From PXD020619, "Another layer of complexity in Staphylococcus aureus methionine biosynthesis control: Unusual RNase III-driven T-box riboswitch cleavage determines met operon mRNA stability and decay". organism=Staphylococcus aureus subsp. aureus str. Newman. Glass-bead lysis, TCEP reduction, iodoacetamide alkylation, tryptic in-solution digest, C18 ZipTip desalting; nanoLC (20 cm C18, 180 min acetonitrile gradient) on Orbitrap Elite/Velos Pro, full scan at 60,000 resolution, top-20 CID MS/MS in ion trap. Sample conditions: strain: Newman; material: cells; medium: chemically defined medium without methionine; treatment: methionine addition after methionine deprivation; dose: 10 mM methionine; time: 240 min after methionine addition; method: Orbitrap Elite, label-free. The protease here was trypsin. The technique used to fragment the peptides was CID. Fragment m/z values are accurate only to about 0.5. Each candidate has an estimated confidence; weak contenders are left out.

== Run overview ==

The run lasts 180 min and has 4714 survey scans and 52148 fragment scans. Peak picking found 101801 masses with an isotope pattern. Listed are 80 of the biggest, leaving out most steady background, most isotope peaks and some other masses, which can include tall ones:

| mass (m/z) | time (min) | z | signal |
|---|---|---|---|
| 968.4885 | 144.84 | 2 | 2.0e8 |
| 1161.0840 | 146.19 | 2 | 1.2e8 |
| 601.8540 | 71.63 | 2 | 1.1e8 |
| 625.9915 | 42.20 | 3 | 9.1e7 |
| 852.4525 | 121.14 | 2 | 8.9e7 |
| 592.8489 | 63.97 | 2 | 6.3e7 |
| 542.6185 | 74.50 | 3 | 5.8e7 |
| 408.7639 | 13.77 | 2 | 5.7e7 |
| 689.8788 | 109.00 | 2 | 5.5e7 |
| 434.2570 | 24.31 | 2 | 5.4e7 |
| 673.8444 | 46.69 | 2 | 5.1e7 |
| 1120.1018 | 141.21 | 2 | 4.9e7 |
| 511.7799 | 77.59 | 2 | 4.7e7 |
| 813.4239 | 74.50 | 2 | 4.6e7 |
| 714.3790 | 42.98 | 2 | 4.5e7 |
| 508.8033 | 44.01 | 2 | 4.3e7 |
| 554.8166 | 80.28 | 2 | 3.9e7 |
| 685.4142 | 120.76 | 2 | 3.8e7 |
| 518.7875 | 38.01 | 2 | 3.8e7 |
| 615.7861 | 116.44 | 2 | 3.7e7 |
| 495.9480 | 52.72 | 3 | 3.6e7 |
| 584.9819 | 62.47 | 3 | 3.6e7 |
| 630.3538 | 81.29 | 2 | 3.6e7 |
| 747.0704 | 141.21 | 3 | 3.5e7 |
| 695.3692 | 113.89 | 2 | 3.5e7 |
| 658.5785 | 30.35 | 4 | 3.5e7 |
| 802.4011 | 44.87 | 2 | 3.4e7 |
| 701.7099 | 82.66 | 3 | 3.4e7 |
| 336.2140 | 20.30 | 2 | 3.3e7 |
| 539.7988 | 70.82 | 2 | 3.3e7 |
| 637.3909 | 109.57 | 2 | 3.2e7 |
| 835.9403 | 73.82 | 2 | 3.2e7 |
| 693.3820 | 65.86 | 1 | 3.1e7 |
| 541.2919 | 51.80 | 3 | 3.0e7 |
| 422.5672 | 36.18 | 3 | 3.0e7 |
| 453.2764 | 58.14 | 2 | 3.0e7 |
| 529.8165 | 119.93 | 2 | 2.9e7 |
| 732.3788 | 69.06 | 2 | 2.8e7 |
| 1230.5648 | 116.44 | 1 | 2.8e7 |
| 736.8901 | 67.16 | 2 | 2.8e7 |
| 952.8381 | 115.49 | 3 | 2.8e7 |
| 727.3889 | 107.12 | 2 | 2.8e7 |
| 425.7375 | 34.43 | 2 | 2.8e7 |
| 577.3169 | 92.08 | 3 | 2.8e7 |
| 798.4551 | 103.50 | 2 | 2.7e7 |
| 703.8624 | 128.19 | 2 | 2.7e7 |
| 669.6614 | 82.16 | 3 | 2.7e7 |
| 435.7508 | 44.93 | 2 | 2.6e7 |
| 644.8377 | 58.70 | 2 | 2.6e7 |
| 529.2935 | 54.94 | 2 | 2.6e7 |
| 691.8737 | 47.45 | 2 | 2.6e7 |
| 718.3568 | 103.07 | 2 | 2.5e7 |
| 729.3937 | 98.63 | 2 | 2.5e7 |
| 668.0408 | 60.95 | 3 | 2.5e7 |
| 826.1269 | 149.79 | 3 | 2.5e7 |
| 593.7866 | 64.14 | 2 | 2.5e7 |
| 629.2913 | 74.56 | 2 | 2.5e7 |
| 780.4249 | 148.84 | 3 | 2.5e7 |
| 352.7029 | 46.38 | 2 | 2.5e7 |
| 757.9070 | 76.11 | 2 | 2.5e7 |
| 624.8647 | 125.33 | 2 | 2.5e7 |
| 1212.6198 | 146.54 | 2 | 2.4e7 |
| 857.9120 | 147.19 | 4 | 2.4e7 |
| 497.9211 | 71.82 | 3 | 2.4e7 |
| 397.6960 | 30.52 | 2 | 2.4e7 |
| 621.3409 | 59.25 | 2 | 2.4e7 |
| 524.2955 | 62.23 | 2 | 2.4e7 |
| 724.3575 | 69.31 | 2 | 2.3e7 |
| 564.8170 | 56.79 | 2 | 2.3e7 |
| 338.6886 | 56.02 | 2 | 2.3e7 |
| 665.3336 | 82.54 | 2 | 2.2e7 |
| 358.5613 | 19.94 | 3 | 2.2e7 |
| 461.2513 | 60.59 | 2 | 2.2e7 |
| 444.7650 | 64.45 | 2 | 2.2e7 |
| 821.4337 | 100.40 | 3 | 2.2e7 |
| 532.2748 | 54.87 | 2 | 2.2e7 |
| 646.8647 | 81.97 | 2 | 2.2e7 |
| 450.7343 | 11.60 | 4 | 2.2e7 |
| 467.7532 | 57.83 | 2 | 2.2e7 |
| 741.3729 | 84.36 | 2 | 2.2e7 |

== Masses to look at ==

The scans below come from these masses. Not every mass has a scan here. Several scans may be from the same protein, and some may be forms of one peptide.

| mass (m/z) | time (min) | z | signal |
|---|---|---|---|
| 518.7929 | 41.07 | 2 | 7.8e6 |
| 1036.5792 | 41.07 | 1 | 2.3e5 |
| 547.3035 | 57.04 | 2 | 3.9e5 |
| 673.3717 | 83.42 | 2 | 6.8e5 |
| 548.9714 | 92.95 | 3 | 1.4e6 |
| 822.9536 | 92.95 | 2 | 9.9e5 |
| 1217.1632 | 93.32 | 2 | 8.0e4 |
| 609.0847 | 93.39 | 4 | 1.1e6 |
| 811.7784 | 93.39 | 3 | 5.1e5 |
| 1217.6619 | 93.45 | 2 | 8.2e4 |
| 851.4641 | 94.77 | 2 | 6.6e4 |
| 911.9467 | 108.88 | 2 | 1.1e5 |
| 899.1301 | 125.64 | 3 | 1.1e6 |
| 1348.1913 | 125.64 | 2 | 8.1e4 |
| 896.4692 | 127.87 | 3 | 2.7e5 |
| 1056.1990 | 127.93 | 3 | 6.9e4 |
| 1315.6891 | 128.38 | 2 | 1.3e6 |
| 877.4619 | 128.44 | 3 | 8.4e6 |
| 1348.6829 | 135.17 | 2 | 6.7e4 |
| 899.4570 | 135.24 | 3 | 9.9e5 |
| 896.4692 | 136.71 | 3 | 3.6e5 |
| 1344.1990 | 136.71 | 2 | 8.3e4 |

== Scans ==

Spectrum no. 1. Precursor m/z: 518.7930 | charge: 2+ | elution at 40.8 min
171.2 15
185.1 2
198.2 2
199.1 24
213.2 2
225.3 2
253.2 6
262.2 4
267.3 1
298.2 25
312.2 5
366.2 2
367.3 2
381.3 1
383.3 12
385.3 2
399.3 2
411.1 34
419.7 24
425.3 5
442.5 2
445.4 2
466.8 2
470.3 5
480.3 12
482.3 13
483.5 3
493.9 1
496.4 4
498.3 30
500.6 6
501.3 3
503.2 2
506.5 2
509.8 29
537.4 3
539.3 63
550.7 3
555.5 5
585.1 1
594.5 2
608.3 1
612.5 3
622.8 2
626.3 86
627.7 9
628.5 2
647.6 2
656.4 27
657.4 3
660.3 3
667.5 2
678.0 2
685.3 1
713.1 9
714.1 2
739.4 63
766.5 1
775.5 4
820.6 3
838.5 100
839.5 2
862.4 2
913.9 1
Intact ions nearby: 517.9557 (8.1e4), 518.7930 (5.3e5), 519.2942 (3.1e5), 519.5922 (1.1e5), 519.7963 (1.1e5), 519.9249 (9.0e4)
Marked peaks: y8 at 838.5, y6 at 626.3, y7 at 739.4, y5 at 539.3, b5 at 498.3, parent-H2O++ at 509.8, b3 at 298.2, b2 at 199.1, y8++ at 419.7, a2 at 171.2, y4 at 482.3, b5-H2O at 480.3, a4 at 383.3, y3 at 425.3, b6 at 555.5, a5 at 470.3, y2 at 262.2, b8 at 775.5, b6-H2O at 537.4, b7 at 612.5, y8-H2O at 820.6, b7-H2O at 594.5, y8 13C at 839.5
ID: VVVLSGGYSR
Certainty: 99%
Next best: none close
Source protein: Fructose-bisphosphate aldolase class 1 (fda, A6QK93)

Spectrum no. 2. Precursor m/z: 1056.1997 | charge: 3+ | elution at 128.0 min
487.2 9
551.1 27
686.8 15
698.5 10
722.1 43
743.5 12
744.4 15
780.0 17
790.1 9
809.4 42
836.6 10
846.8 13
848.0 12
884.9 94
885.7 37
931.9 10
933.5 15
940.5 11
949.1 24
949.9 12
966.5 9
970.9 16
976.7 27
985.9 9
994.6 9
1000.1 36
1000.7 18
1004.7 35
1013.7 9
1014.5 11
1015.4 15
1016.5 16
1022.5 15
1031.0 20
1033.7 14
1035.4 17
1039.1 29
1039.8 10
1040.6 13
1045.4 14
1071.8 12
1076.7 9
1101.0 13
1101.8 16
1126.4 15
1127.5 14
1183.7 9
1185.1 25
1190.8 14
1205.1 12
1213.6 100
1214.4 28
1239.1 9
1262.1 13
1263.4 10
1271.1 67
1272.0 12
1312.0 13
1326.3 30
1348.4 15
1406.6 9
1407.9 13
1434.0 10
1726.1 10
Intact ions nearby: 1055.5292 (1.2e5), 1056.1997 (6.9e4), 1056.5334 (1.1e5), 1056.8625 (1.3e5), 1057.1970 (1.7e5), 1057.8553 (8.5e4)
Marked peaks: y21++ at 1213.6, y15++ at 884.9, y21+++ at 809.4, y20++ at 1185.1, y16++ at 949.1, y13++ at 780.0, y6-NH3 at 744.4, b19++ at 1033.7, y17++ at 1014.5, y14++ at 836.6
ID: GLAEEQNGVQLMKPIDNLDNLLDRAN[Deamidated]ER
Certainty: 30%
Next best: GLAEEQNGVQLMKPIDNLDN[Deamidated]LLDRANER, 30%; GLAEEQNGVQLMKPIDN[Deamidated]LDNLLDRANER, 20%
Source protein: Fructose-bisphosphate aldolase class 1 (fda, A6QK93)

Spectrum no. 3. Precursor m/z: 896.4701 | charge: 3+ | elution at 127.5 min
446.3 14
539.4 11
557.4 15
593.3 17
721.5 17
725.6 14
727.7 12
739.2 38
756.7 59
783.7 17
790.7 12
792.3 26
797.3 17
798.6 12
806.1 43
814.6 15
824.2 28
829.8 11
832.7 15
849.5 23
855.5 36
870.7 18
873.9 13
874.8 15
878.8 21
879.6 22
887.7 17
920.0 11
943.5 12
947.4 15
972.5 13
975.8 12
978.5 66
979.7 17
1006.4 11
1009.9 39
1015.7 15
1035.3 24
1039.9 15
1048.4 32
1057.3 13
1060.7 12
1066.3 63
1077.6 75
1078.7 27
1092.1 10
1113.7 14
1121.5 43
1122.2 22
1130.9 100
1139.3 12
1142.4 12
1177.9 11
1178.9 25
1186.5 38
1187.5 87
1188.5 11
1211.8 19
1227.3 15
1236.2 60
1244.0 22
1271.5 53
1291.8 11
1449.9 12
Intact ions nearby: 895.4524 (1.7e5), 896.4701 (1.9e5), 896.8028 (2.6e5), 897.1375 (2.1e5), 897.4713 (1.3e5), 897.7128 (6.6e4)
Marked peaks: y19++ at 1130.9, y20++ at 1187.5, y9 at 1077.6, y8 at 978.5, y18++ at 1066.3, b13++ at 756.7, b22++ at 1271.5, b14++ at 806.1, b19++ at 1121.5, y17++ at 1009.9, y12++ at 739.2, b20++ at 1186.5, b15++ at 855.5, b18++ at 1048.4, y14++ at 824.2, y9 13C at 1078.7, y7 at 849.5, y21++ at 1244.0, b11 at 1211.8, y6 at 721.5, y8 13C at 979.7, y5 at 593.3, b5 at 557.4, y4 at 446.3, y21+++ at 829.8, y11 at 1291.8, b16++ at 920.0, b5-H2O or y9++ at 539.4
ID: SNILELNEQGIK[Carbamidomethyl]DVVEQQFEVAK
Certainty: 60%
Next best: SNILELNEQGIKD[Carbamidomethyl]VVEQQFEVAK, 10%
Source protein: Fructose-bisphosphate aldolase class 1 (fda, A6QK93), if the peptide is right

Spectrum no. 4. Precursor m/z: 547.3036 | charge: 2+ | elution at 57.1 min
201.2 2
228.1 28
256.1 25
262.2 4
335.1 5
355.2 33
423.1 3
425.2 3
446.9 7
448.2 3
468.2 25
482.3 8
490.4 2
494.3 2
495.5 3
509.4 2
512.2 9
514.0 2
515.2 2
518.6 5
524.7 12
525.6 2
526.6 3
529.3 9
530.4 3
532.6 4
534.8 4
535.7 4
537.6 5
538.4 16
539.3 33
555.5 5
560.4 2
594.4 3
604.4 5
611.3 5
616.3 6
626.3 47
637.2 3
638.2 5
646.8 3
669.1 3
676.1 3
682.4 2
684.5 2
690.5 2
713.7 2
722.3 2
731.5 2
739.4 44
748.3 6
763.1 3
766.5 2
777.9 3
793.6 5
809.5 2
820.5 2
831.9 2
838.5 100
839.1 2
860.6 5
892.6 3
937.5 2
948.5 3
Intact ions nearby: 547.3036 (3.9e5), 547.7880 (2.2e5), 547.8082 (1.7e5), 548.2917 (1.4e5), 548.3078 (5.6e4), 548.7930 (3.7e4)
Compared with scan 1, the neutral mass is about 57.02 Da heavier. Shared peaks include scan 1's y2, y3, y4, y5, y6, y7 and y8. Moved by the same mass: scan 1's b2 to 256.1, b3 to 355.2, b5 to 555.5.
Marked peaks: y8 at 838.5, y6 at 626.3, y7 at 739.4, y5 at 539.3, b3 at 355.2, a2 at 228.1, b2 at 256.1, b4 at 468.2, parent-H2O++ at 538.4, y4 at 482.3, b5 at 555.5, y2 at 262.2, b6-H2O at 594.4, y3 at 425.2, y8-H2O at 820.5, y9 at 937.5
ID: [Carbamidomethyl]-VVVLSGGYSR
Certainty: 85%
Next best: none close
Source protein: Fructose-bisphosphate aldolase class 1 (fda, A6QK93)

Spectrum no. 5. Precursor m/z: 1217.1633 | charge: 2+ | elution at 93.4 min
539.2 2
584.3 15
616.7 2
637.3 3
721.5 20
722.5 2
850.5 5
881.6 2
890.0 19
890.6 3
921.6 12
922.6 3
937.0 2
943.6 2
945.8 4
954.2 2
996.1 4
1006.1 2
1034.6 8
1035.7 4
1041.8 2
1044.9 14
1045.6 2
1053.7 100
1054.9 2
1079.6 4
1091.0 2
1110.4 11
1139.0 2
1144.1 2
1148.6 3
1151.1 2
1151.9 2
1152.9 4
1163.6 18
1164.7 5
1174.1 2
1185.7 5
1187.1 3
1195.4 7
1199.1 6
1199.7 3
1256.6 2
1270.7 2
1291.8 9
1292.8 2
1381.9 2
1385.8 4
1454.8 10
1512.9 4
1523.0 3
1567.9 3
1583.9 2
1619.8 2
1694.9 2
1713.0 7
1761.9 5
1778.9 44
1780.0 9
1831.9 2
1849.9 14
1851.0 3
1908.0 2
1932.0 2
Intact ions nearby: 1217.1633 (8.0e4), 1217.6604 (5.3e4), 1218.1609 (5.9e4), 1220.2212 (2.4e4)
Marked peaks: y18++ at 1053.7, y15 at 1778.9, y6 at 721.5, y15++ at 890.0, y10 at 1163.6, y5 at 584.3, b16 at 1849.9, y8 at 921.6, y19++ at 1110.4, y12 at 1454.8, y11 at 1291.8, y15 13C at 1780.0, y9 at 1034.6, b15 at 1713.0, y15-NH3 at 1761.9, y7 at 850.5, y10 13C at 1164.7, y9 13C at 1035.7, y17-H2O++ at 996.1, b13 at 1512.9, b6-H2O at 637.3, y13 at 1567.9, b16 13C at 1851.0, y8 13C at 922.6, b15-H2O at 1694.9, b14 at 1583.9, y11 13C at 1292.8, b16-H2O at 1831.9, b11 at 1270.7, y16 at 1908.0, y6 13C at 722.5
ID: LTIPTEPNLYKELAEHPNVVR
Certainty: 99%
Next best: none close
Source protein: Fructose-bisphosphate aldolase class 1 (fda, A6QK93)

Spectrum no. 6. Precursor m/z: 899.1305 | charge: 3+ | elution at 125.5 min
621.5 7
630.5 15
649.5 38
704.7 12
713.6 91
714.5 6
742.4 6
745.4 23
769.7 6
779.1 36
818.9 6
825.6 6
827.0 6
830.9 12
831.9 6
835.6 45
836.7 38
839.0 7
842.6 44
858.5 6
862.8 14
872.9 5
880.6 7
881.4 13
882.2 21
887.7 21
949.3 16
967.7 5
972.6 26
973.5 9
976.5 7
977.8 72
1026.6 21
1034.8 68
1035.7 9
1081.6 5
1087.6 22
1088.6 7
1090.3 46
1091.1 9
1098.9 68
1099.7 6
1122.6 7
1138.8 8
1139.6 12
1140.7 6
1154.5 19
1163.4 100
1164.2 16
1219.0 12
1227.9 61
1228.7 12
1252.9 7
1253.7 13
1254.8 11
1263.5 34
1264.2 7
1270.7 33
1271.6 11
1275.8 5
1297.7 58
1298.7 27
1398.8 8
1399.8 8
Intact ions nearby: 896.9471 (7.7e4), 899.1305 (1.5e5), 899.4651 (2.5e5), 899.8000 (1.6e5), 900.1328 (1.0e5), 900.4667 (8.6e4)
Marked peaks: y20++ at 1163.4, y12++ at 713.6, y17++ at 977.8, y18++ at 1034.8, y19++ at 1098.9, y21++ at 1227.9, y11 at 1297.7, y14++ at 835.6, y22+++ at 842.6, y11++ at 649.5, y13++ at 779.1, y22++ at 1263.5, b12 at 1270.7, y11 13C at 1298.7, y8 at 972.6, y6 at 745.4, y9 at 1087.6, b10 at 1026.6, y16++ at 949.3, y5 at 630.5, b16++ at 862.8, b12-NH3 at 1253.7, b9-NH3 at 881.4, b11 at 1139.6, b12 13C at 1271.6, b12-NH3 13C at 1254.8, y8 13C at 973.5, b13 at 1398.8, b13 13C at 1399.8, b11-NH3 at 1122.6, y9 13C at 1088.6, b7 at 742.4, y7 at 858.5, b11 13C at 1140.7, b20-H2O++ at 1081.6
ID: GLAEEQNGVQLMKPIDNLDNLLDR
Certainty: 99%
Next best: none close
Source protein: Fructose-bisphosphate aldolase class 1 (fda, A6QK93)

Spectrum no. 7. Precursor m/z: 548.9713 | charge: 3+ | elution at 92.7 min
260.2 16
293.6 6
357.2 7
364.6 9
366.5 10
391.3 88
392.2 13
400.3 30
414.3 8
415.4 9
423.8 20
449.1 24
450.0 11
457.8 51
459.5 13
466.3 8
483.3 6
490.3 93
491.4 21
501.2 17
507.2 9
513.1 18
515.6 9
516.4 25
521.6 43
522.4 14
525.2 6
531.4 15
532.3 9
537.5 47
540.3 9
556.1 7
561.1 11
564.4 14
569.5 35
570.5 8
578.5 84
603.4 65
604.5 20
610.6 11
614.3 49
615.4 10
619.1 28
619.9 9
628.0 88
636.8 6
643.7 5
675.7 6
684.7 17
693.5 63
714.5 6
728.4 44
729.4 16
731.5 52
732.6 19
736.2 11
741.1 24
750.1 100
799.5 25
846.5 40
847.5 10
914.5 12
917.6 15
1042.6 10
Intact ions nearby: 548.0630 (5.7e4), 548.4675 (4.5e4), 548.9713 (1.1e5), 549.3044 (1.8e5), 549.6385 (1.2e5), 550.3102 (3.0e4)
Marked peaks: b14++ at 750.1, y4 at 490.3, b12++ at 628.0, y3 at 391.3, b11++ at 578.5, y5 at 603.4, b13++ at 693.5, y6 at 731.5, b9++ at 457.8, b6 at 614.3, b7 at 728.4, b10++ at 521.6, y7 at 846.5, b11-H2O++ at 569.5, b8++ at 400.3, y9++ at 516.4, b8 at 799.5, b14-H2O++ at 741.1, y4 13C at 491.4, y7++ at 423.8, y5 13C at 604.5, y6 13C at 732.6, b5 at 501.2, b7 13C at 729.4, y2 at 260.2, y8 at 917.6, y8++ at 459.5, y3 13C at 392.2, b9 at 914.5, b10 at 1042.6, y7 13C at 847.5, b6 13C at 615.4, b7++ at 364.6, b4 at 414.3, b5-H2O at 483.3, y6-NH3 at 714.5
ID: KGLDSLNADQLVMLK
Certainty: 99%
Next best: none close
Source protein: Fructose-bisphosphate aldolase class 1 (fda, A6QK93)

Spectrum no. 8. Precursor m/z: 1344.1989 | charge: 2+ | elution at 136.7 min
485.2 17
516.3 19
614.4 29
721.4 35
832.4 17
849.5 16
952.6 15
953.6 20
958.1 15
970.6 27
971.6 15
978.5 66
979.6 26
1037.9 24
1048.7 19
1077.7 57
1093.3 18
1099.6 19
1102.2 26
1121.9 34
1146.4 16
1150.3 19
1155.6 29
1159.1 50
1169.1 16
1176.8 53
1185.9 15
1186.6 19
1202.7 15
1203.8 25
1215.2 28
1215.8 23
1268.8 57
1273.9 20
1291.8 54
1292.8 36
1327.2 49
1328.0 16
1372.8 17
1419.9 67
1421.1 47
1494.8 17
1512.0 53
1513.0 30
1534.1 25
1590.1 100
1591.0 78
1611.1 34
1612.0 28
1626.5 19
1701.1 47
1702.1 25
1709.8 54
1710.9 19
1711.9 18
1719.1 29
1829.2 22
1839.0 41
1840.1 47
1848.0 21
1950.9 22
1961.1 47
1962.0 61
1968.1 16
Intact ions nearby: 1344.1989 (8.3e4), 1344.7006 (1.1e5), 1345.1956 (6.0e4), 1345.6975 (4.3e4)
Marked peaks: y14 at 1590.1, y14 13C at 1591.0, y12 at 1419.9, y8 at 978.5, y17 13C at 1962.0, b11 at 1268.8, y9 at 1077.7, y11 at 1291.8, b15 at 1709.8, y10 at 1176.8, b13 at 1512.0, y20++ at 1159.1, b16 13C at 1840.1, y17 at 1961.1, b16 at 1839.0, y11 13C at 1292.8, y6 at 721.4, b19++ at 1121.9, b14 at 1611.1, b13 13C at 1513.0, b5 at 614.4, b10 at 1155.6, y21++ at 1215.2, b14 13C at 1612.0, b8 at 970.6, y19++ at 1102.2, y8 13C at 979.6, y18++ at 1037.9, b8-NH3 at 953.6, b15 13C at 1710.9, y19-H2O++ at 1093.3, y7-NH3 at 832.4, b4 at 485.2, b13-NH3 at 1494.8, y7 at 849.5, b8 13C at 971.6, b8-H2O at 952.6
ID: [Carbamidomethyl]-SNILELNEQGIKDVVEQQFEVAK
Certainty: 70%
Next best: none close
Source protein: Fructose-bisphosphate aldolase class 1 (fda, A6QK93), if the peptide is right

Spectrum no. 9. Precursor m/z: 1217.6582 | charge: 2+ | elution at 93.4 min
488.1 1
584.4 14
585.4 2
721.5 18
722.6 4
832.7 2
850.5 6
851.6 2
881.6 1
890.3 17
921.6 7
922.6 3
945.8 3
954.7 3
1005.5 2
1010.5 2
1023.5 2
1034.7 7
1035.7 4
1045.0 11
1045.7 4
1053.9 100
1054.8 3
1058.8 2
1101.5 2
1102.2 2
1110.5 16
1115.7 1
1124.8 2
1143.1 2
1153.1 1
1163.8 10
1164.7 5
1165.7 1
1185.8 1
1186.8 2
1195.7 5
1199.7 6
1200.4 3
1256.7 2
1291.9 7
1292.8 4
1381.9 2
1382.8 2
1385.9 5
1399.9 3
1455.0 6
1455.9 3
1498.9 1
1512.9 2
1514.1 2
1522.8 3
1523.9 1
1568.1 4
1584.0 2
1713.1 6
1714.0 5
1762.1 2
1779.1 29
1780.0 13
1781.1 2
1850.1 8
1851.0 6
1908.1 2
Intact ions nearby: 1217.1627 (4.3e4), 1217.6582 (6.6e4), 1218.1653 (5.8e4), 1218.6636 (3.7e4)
Marked peaks: y18++ at 1053.9, y15 at 1779.1, y6 at 721.5, y15++ at 890.3, y19++ at 1110.5, y5 at 584.4, y15 13C at 1780.0, y18-H2O++ at 1045.0, y10 at 1163.8, b16 at 1850.1, y11 at 1291.9, y8 at 921.6, y9 at 1034.7, b16 13C at 1851.0, b15 at 1713.1, y7 at 850.5, y12 at 1455.0, y10 13C at 1164.7, b15 13C at 1714.0, y6 13C at 722.6, y13 at 1568.1, y11 13C at 1292.8, y9 13C at 1035.7, b12 at 1399.9, y12 13C at 1455.9, y8 13C at 922.6, y16-H2O++ at 945.8, y16++ at 954.7, y15-NH3 at 1762.1, b12-H2O at 1381.9, b13 at 1512.9, y5 13C at 585.4, y16 at 1908.1, b13 13C at 1514.1, y7 13C at 851.6, b14 at 1584.0
ID: LTIPTEPNLYKELAEHPNVVR selected as M+1
Certainty: 75%
Next best: LTIPTEPNLYKELAEHPN[Deamidated]VVR, 20%
Source protein: Fructose-bisphosphate aldolase class 1 (fda, A6QK93)

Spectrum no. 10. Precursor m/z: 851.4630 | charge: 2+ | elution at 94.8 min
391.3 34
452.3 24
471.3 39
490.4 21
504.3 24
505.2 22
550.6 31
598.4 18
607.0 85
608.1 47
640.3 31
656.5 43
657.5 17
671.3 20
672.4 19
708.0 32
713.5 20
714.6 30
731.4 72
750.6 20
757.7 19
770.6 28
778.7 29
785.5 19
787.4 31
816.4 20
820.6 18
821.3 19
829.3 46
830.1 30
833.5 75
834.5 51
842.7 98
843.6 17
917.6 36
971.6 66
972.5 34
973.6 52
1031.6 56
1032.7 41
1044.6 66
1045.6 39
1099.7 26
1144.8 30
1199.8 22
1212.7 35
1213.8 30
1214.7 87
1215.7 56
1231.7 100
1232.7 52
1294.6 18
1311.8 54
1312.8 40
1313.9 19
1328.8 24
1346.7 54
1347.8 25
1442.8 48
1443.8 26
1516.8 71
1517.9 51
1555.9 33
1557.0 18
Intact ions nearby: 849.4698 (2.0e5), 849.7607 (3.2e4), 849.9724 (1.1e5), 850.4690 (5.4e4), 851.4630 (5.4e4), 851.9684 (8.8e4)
Marked peaks: y11 at 1231.7, parent-H2O++ at 842.7, b11++ at 607.0, y6 at 731.4, y14 at 1516.8, b9 at 971.6, y9 at 1031.6, y12 at 1346.7, b12 at 1311.8, y11 13C at 1232.7, y14 13C at 1517.9, b13 at 1442.8, b12++ at 656.5, y9 13C at 1032.7, b12 13C at 1312.8, b4 at 471.3, y8 at 917.6, b11 at 1212.7, y3 at 391.3, b9 13C at 972.5, b14 at 1555.9, y10 at 1144.8, b11 13C at 1213.8, b14++ at 778.7, b13 13C at 1443.8, b10 at 1099.7, y12 13C at 1347.8, y4 at 490.4, b6 at 671.3, y6-H2O at 713.5, b7 at 785.5, b14 13C at 1557.0
ID: [Carbamidomethyl]-KGLDSLNADQLVMLK
Certainty: 40%
Next best: K[Carbamidomethyl]GLDSLNADQLVMLK, 25%
Source protein: Fructose-bisphosphate aldolase class 1 (fda, A6QK93), if the peptide is right

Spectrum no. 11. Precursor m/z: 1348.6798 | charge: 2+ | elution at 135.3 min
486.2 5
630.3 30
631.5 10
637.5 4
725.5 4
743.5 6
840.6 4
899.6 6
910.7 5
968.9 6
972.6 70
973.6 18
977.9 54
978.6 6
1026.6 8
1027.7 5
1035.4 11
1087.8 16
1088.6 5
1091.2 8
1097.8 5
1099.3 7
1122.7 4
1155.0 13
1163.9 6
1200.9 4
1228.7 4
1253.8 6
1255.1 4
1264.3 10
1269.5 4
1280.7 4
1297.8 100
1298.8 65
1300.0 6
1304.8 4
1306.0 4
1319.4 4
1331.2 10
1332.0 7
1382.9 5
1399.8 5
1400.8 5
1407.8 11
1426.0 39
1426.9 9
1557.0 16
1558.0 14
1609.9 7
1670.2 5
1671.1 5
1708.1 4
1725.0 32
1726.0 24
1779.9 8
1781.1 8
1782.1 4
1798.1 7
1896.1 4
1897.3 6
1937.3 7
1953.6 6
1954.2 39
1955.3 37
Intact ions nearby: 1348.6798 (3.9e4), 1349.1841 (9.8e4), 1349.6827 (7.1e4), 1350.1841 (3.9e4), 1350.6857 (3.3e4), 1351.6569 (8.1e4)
Relative to scan 6, the neutral mass is about 0.98 Da heavier. The peaks in common include that scan's y5, y8, y9, y11, y17++, y19++ and y20++.
Marked peaks: y11 at 1297.8, y8 at 972.6, y11 13C at 1298.8, y17++ at 977.9, y17 at 1954.2, y12 at 1426.0, y17 13C at 1955.3, b16 at 1725.0, y5 at 630.3, b16 13C at 1726.0, y8 13C at 973.6, y9 at 1087.8, y13 at 1557.0, y13 13C at 1558.0, y20-H2O++ at 1155.0, y18++ at 1035.4, y5 13C at 631.5, y12 13C at 1426.9, b15 at 1609.9, y17-NH3 at 1937.3, y19++ at 1099.3, y15 at 1798.1, b12-H2O at 1253.8, b9 at 899.6, y16 at 1897.3, b7 at 743.5, y20++ at 1163.9, y14 13C at 1671.1, b13-NH3 at 1382.9, y9 13C at 1088.6, b13 at 1399.8, y14 at 1670.2, b13 13C at 1400.8, b7-H2O at 725.5, y7-H2O at 840.6, y11-NH3 at 1280.7, b16-NH3 at 1708.1, y10 at 1200.9, b11-H2O at 1122.7
ID: GLAEEQN[Deamidated]GVQLMKPIDNLDNLLDR
Certainty: 99%
Next best: none close
Source protein: Fructose-bisphosphate aldolase class 1 (fda, A6QK93)

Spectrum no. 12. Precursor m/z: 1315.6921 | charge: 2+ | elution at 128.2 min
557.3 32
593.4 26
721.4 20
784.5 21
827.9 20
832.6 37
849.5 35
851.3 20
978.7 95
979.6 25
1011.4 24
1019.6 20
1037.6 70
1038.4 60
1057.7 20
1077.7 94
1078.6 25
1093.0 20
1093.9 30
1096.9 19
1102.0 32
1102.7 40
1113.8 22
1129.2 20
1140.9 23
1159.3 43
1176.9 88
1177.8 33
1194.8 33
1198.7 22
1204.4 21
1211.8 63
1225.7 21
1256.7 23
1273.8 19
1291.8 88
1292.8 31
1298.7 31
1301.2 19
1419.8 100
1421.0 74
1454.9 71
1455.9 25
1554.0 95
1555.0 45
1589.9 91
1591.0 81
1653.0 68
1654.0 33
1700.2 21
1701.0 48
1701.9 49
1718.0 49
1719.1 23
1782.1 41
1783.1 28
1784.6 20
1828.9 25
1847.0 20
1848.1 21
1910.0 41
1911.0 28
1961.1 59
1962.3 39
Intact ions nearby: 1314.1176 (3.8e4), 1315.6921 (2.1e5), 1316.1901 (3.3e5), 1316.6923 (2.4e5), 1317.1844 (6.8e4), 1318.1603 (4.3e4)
Marked peaks: y12 at 1419.8, b14 at 1554.0, y8 at 978.7, y9 at 1077.7, y14 at 1589.9, y11 at 1291.8, y10 at 1176.9, y14 13C at 1591.0, y12 13C at 1421.0, b13 at 1454.9, y18++ at 1037.6, b15 at 1653.0, b11 at 1211.8, y17 at 1961.1, y15 at 1718.0, b14 13C at 1555.0, b17 at 1910.0, b16 at 1782.1, y7 at 849.5, b15 13C at 1654.0, y10 13C at 1177.8, b5 at 557.3, y11 13C at 1292.8, b17 13C at 1911.0, b16 13C at 1783.1, y5 at 593.4, b13 13C at 1455.9, y16-H2O at 1828.9, y9 13C at 1078.6, y8 13C at 979.6, y15 13C at 1719.1, y16 13C at 1848.1, b7 at 784.5, y16 at 1847.0, b18++ at 1019.6, y6 at 721.4, y11-H2O at 1273.8
ID: SNILELNEQGIKDVVEQQFEVAK
Certainty: 99%
Next best: none close
Source protein: Fructose-bisphosphate aldolase class 1 (fda, A6QK93)

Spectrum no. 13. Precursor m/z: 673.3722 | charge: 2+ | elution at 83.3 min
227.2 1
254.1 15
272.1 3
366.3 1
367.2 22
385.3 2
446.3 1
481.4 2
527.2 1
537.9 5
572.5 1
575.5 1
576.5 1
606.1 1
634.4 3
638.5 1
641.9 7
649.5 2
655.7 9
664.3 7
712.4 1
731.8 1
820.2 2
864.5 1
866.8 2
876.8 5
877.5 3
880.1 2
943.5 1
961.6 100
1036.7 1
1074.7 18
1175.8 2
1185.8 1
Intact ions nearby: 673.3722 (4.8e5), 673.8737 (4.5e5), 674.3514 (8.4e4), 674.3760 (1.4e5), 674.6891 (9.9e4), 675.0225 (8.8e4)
Marked peaks: y8 at 961.6, b3-H2O at 367.2, y9 at 1074.7, b2-H2O at 254.1, parent-H2O++ at 664.3, y9++ at 537.9, y5 at 634.4, b2 at 272.1, b3 at 385.3, y8-H2O at 943.5
ID: [Carbamidomethyl]-LTIPTEPNLYK
Certainty: 80%
Next best: none close
Source protein: Fructose-bisphosphate aldolase class 1 (fda, A6QK93), if the peptide is right

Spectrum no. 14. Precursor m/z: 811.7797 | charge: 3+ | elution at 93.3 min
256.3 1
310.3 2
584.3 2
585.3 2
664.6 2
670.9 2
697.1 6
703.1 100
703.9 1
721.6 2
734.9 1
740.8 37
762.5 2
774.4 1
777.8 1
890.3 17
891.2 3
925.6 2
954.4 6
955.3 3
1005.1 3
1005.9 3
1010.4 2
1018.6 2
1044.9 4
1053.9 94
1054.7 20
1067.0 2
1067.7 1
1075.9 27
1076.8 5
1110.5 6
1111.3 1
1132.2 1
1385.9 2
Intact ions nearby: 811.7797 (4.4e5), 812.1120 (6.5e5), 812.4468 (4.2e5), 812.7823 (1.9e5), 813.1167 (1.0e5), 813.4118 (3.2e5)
The same neutral mass as scan 5, in a different charge state and at about the same time. Shared peaks include scan 5's y5, y15++, y18++ and y19++.
Marked peaks: y18+++ at 703.1, y18++ at 1053.9, y19+++ at 740.8, y15++ at 890.3, y19++ at 1110.5, y16++ at 954.4, y17++ at 1005.1, b3-H2O at 310.3, y5 at 584.3
ID: LTIPTEPNLYKELAEHPNVVR
Certainty: 90%
Next best: none close
Source protein: Fructose-bisphosphate aldolase class 1 (fda, A6QK93)

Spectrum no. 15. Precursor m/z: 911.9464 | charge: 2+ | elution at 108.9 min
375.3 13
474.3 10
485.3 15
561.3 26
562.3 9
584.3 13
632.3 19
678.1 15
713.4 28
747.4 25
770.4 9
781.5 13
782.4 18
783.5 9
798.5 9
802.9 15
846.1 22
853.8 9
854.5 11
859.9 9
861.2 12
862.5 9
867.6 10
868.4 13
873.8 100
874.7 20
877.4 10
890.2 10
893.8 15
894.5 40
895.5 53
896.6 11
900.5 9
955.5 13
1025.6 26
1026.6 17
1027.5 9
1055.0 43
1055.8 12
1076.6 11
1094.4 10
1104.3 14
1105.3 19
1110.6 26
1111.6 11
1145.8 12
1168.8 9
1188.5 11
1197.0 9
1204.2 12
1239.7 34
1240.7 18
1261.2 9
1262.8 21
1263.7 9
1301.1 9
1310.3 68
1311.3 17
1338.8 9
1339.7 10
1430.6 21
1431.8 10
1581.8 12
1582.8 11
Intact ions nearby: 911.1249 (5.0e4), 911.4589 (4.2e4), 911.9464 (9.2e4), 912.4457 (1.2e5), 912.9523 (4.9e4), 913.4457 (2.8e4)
Marked peaks: b9-H2O at 895.5, y11 at 1239.7, b7 at 713.4, y5 at 561.3, y10 at 1110.6, y7 at 747.4, b16++ at 846.1, b14-H2O at 1430.6, b12 at 1262.8, y6 at 632.3, y11 13C at 1240.7, b8-H2O at 782.4, b5 at 485.3, b6 at 584.3, y3 at 375.3, y15 at 1581.8, y10 13C at 1111.6, b9-H2O 13C at 896.6, b10 at 1076.6, y15 13C at 1582.8, y4 at 474.3, b8-H2O 13C at 783.5, y5 13C at 562.3, b12 13C at 1263.7, y12 at 1338.8
ID: [Carbamidomethyl]-ALGDAVESIYDASVNKN
Certainty: 70%
Next best: none close
Source protein: Fructose-bisphosphate aldolase class 1 (fda, A6QK93), if the peptide is right

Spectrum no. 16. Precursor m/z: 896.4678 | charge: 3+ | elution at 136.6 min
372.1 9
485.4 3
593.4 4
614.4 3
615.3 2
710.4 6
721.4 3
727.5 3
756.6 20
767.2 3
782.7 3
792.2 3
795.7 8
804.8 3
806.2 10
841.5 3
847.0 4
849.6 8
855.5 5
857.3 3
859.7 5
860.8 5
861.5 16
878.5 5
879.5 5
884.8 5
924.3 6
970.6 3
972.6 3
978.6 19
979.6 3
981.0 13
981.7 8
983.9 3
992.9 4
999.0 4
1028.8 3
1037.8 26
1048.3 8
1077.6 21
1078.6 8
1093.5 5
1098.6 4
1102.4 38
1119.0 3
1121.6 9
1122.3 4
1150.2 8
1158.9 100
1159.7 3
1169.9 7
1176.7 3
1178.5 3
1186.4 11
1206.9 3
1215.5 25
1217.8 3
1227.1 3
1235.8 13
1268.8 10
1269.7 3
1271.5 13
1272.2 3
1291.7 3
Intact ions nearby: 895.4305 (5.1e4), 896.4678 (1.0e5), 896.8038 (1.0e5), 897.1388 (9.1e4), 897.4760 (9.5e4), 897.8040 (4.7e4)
Against scan 12, this peptide measures about 57.01 Da heavier. Recurring here: scan 12's y5, y6, y7, y8, y9, y10, y11 and y18++. Shifted by that mass: that scan's b5 to 614.4, b7 to 841.5, b11 to 1268.8.
Marked peaks: y20++ at 1158.9, y19++ at 1102.4, y18++ at 1037.8, y21++ at 1215.5, y9 at 1077.6, b13++ at 756.6, y8 at 978.6, b22++ at 1271.5, b21++ at 1235.8, y17++ at 981.0, b20++ at 1186.4, b11 at 1268.8, b14++ at 806.2, b19++ at 1121.6, y9 13C at 1078.6, y7 at 849.6, y14++ at 795.7, y16++ at 924.3, b15++ at 855.5, y15++ at 859.7, b9 at 1098.6, y5 at 593.4, y11 at 1291.7, b6 at 727.5, b7 at 841.5, y6 at 721.4, b11 13C at 1269.7, b5 at 614.4, b8 at 970.6, y10 at 1176.7, y8 13C at 979.6, b4 at 485.4, y22++ at 1272.2
ID: [Carbamidomethyl]-SNILELNEQGIKDVVEQQFEVAK
Certainty: 85%
Next best: none close
Source protein: Fructose-bisphosphate aldolase class 1 (fda, A6QK93)

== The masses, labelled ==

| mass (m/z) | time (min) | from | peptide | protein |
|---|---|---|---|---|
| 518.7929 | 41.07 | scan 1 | VVVLSGGYSR | fda |
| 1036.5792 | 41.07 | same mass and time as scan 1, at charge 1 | VVVLSGGYSR | fda |
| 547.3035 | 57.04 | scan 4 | [Carbamidomethyl]-VVVLSGGYSR | fda |
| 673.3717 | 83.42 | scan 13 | [Carbamidomethyl]-LTIPTEPNLYK (uncertain) | fda, if the peptide is right |
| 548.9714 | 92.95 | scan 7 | KGLDSLNADQLVMLK | fda |
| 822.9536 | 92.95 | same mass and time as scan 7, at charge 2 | KGLDSLNADQLVMLK | fda |
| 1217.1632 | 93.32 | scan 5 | LTIPTEPNLYKELAEHPNVVR | fda |
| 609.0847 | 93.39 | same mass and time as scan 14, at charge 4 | LTIPTEPNLYKELAEHPNVVR | fda |
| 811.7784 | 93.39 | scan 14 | LTIPTEPNLYKELAEHPNVVR | fda |
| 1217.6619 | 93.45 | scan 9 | LTIPTEPNLYKELAEHPNVVR selected as M+1 (uncertain) | fda |
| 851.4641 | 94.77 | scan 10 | [Carbamidomethyl]-KGLDSLNADQLVMLK (only a guess) | fda, if the peptide is right |
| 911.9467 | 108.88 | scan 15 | [Carbamidomethyl]-ALGDAVESIYDASVNKN (uncertain) | fda, if the peptide is right |
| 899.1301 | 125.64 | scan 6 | GLAEEQNGVQLMKPIDNLDNLLDR | fda |
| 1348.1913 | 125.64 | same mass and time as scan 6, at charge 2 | GLAEEQNGVQLMKPIDNLDNLLDR | fda |
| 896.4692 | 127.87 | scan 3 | SNILELNEQGIK[Carbamidomethyl]DVVEQQFEVAK (uncertain) | fda, if the peptide is right |
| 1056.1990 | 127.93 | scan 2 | GLAEEQNGVQLMKPIDNLDNLLDRAN[Deamidated]ER (site uncertain) | fda |
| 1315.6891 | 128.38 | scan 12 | SNILELNEQGIKDVVEQQFEVAK | fda |
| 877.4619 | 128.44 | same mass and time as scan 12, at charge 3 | SNILELNEQGIKDVVEQQFEVAK | fda |
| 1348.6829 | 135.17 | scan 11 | GLAEEQN[Deamidated]GVQLMKPIDNLDNLLDR | fda |
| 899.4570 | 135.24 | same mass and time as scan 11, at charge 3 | GLAEEQN[Deamidated]GVQLMKPIDNLDNLLDR | fda |
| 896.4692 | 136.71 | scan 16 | [Carbamidomethyl]-SNILELNEQGIKDVVEQQFEVAK | fda |
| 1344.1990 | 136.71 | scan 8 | [Carbamidomethyl]-SNILELNEQGIKDVVEQQFEVAK (uncertain) | fda, if the peptide is right |

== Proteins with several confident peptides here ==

- Scans 1, 2, 4, 5, 6, 7, 9, 11, 12, 14 and 16: 6 peptides of Fructose-bisphosphate aldolase class 1 (fda, A6QK93). These scans cover residues 105-132, 141-163 and 198-243 of its 296 residues. Scans 3, 8, 10, 13 and 15 may belong here too.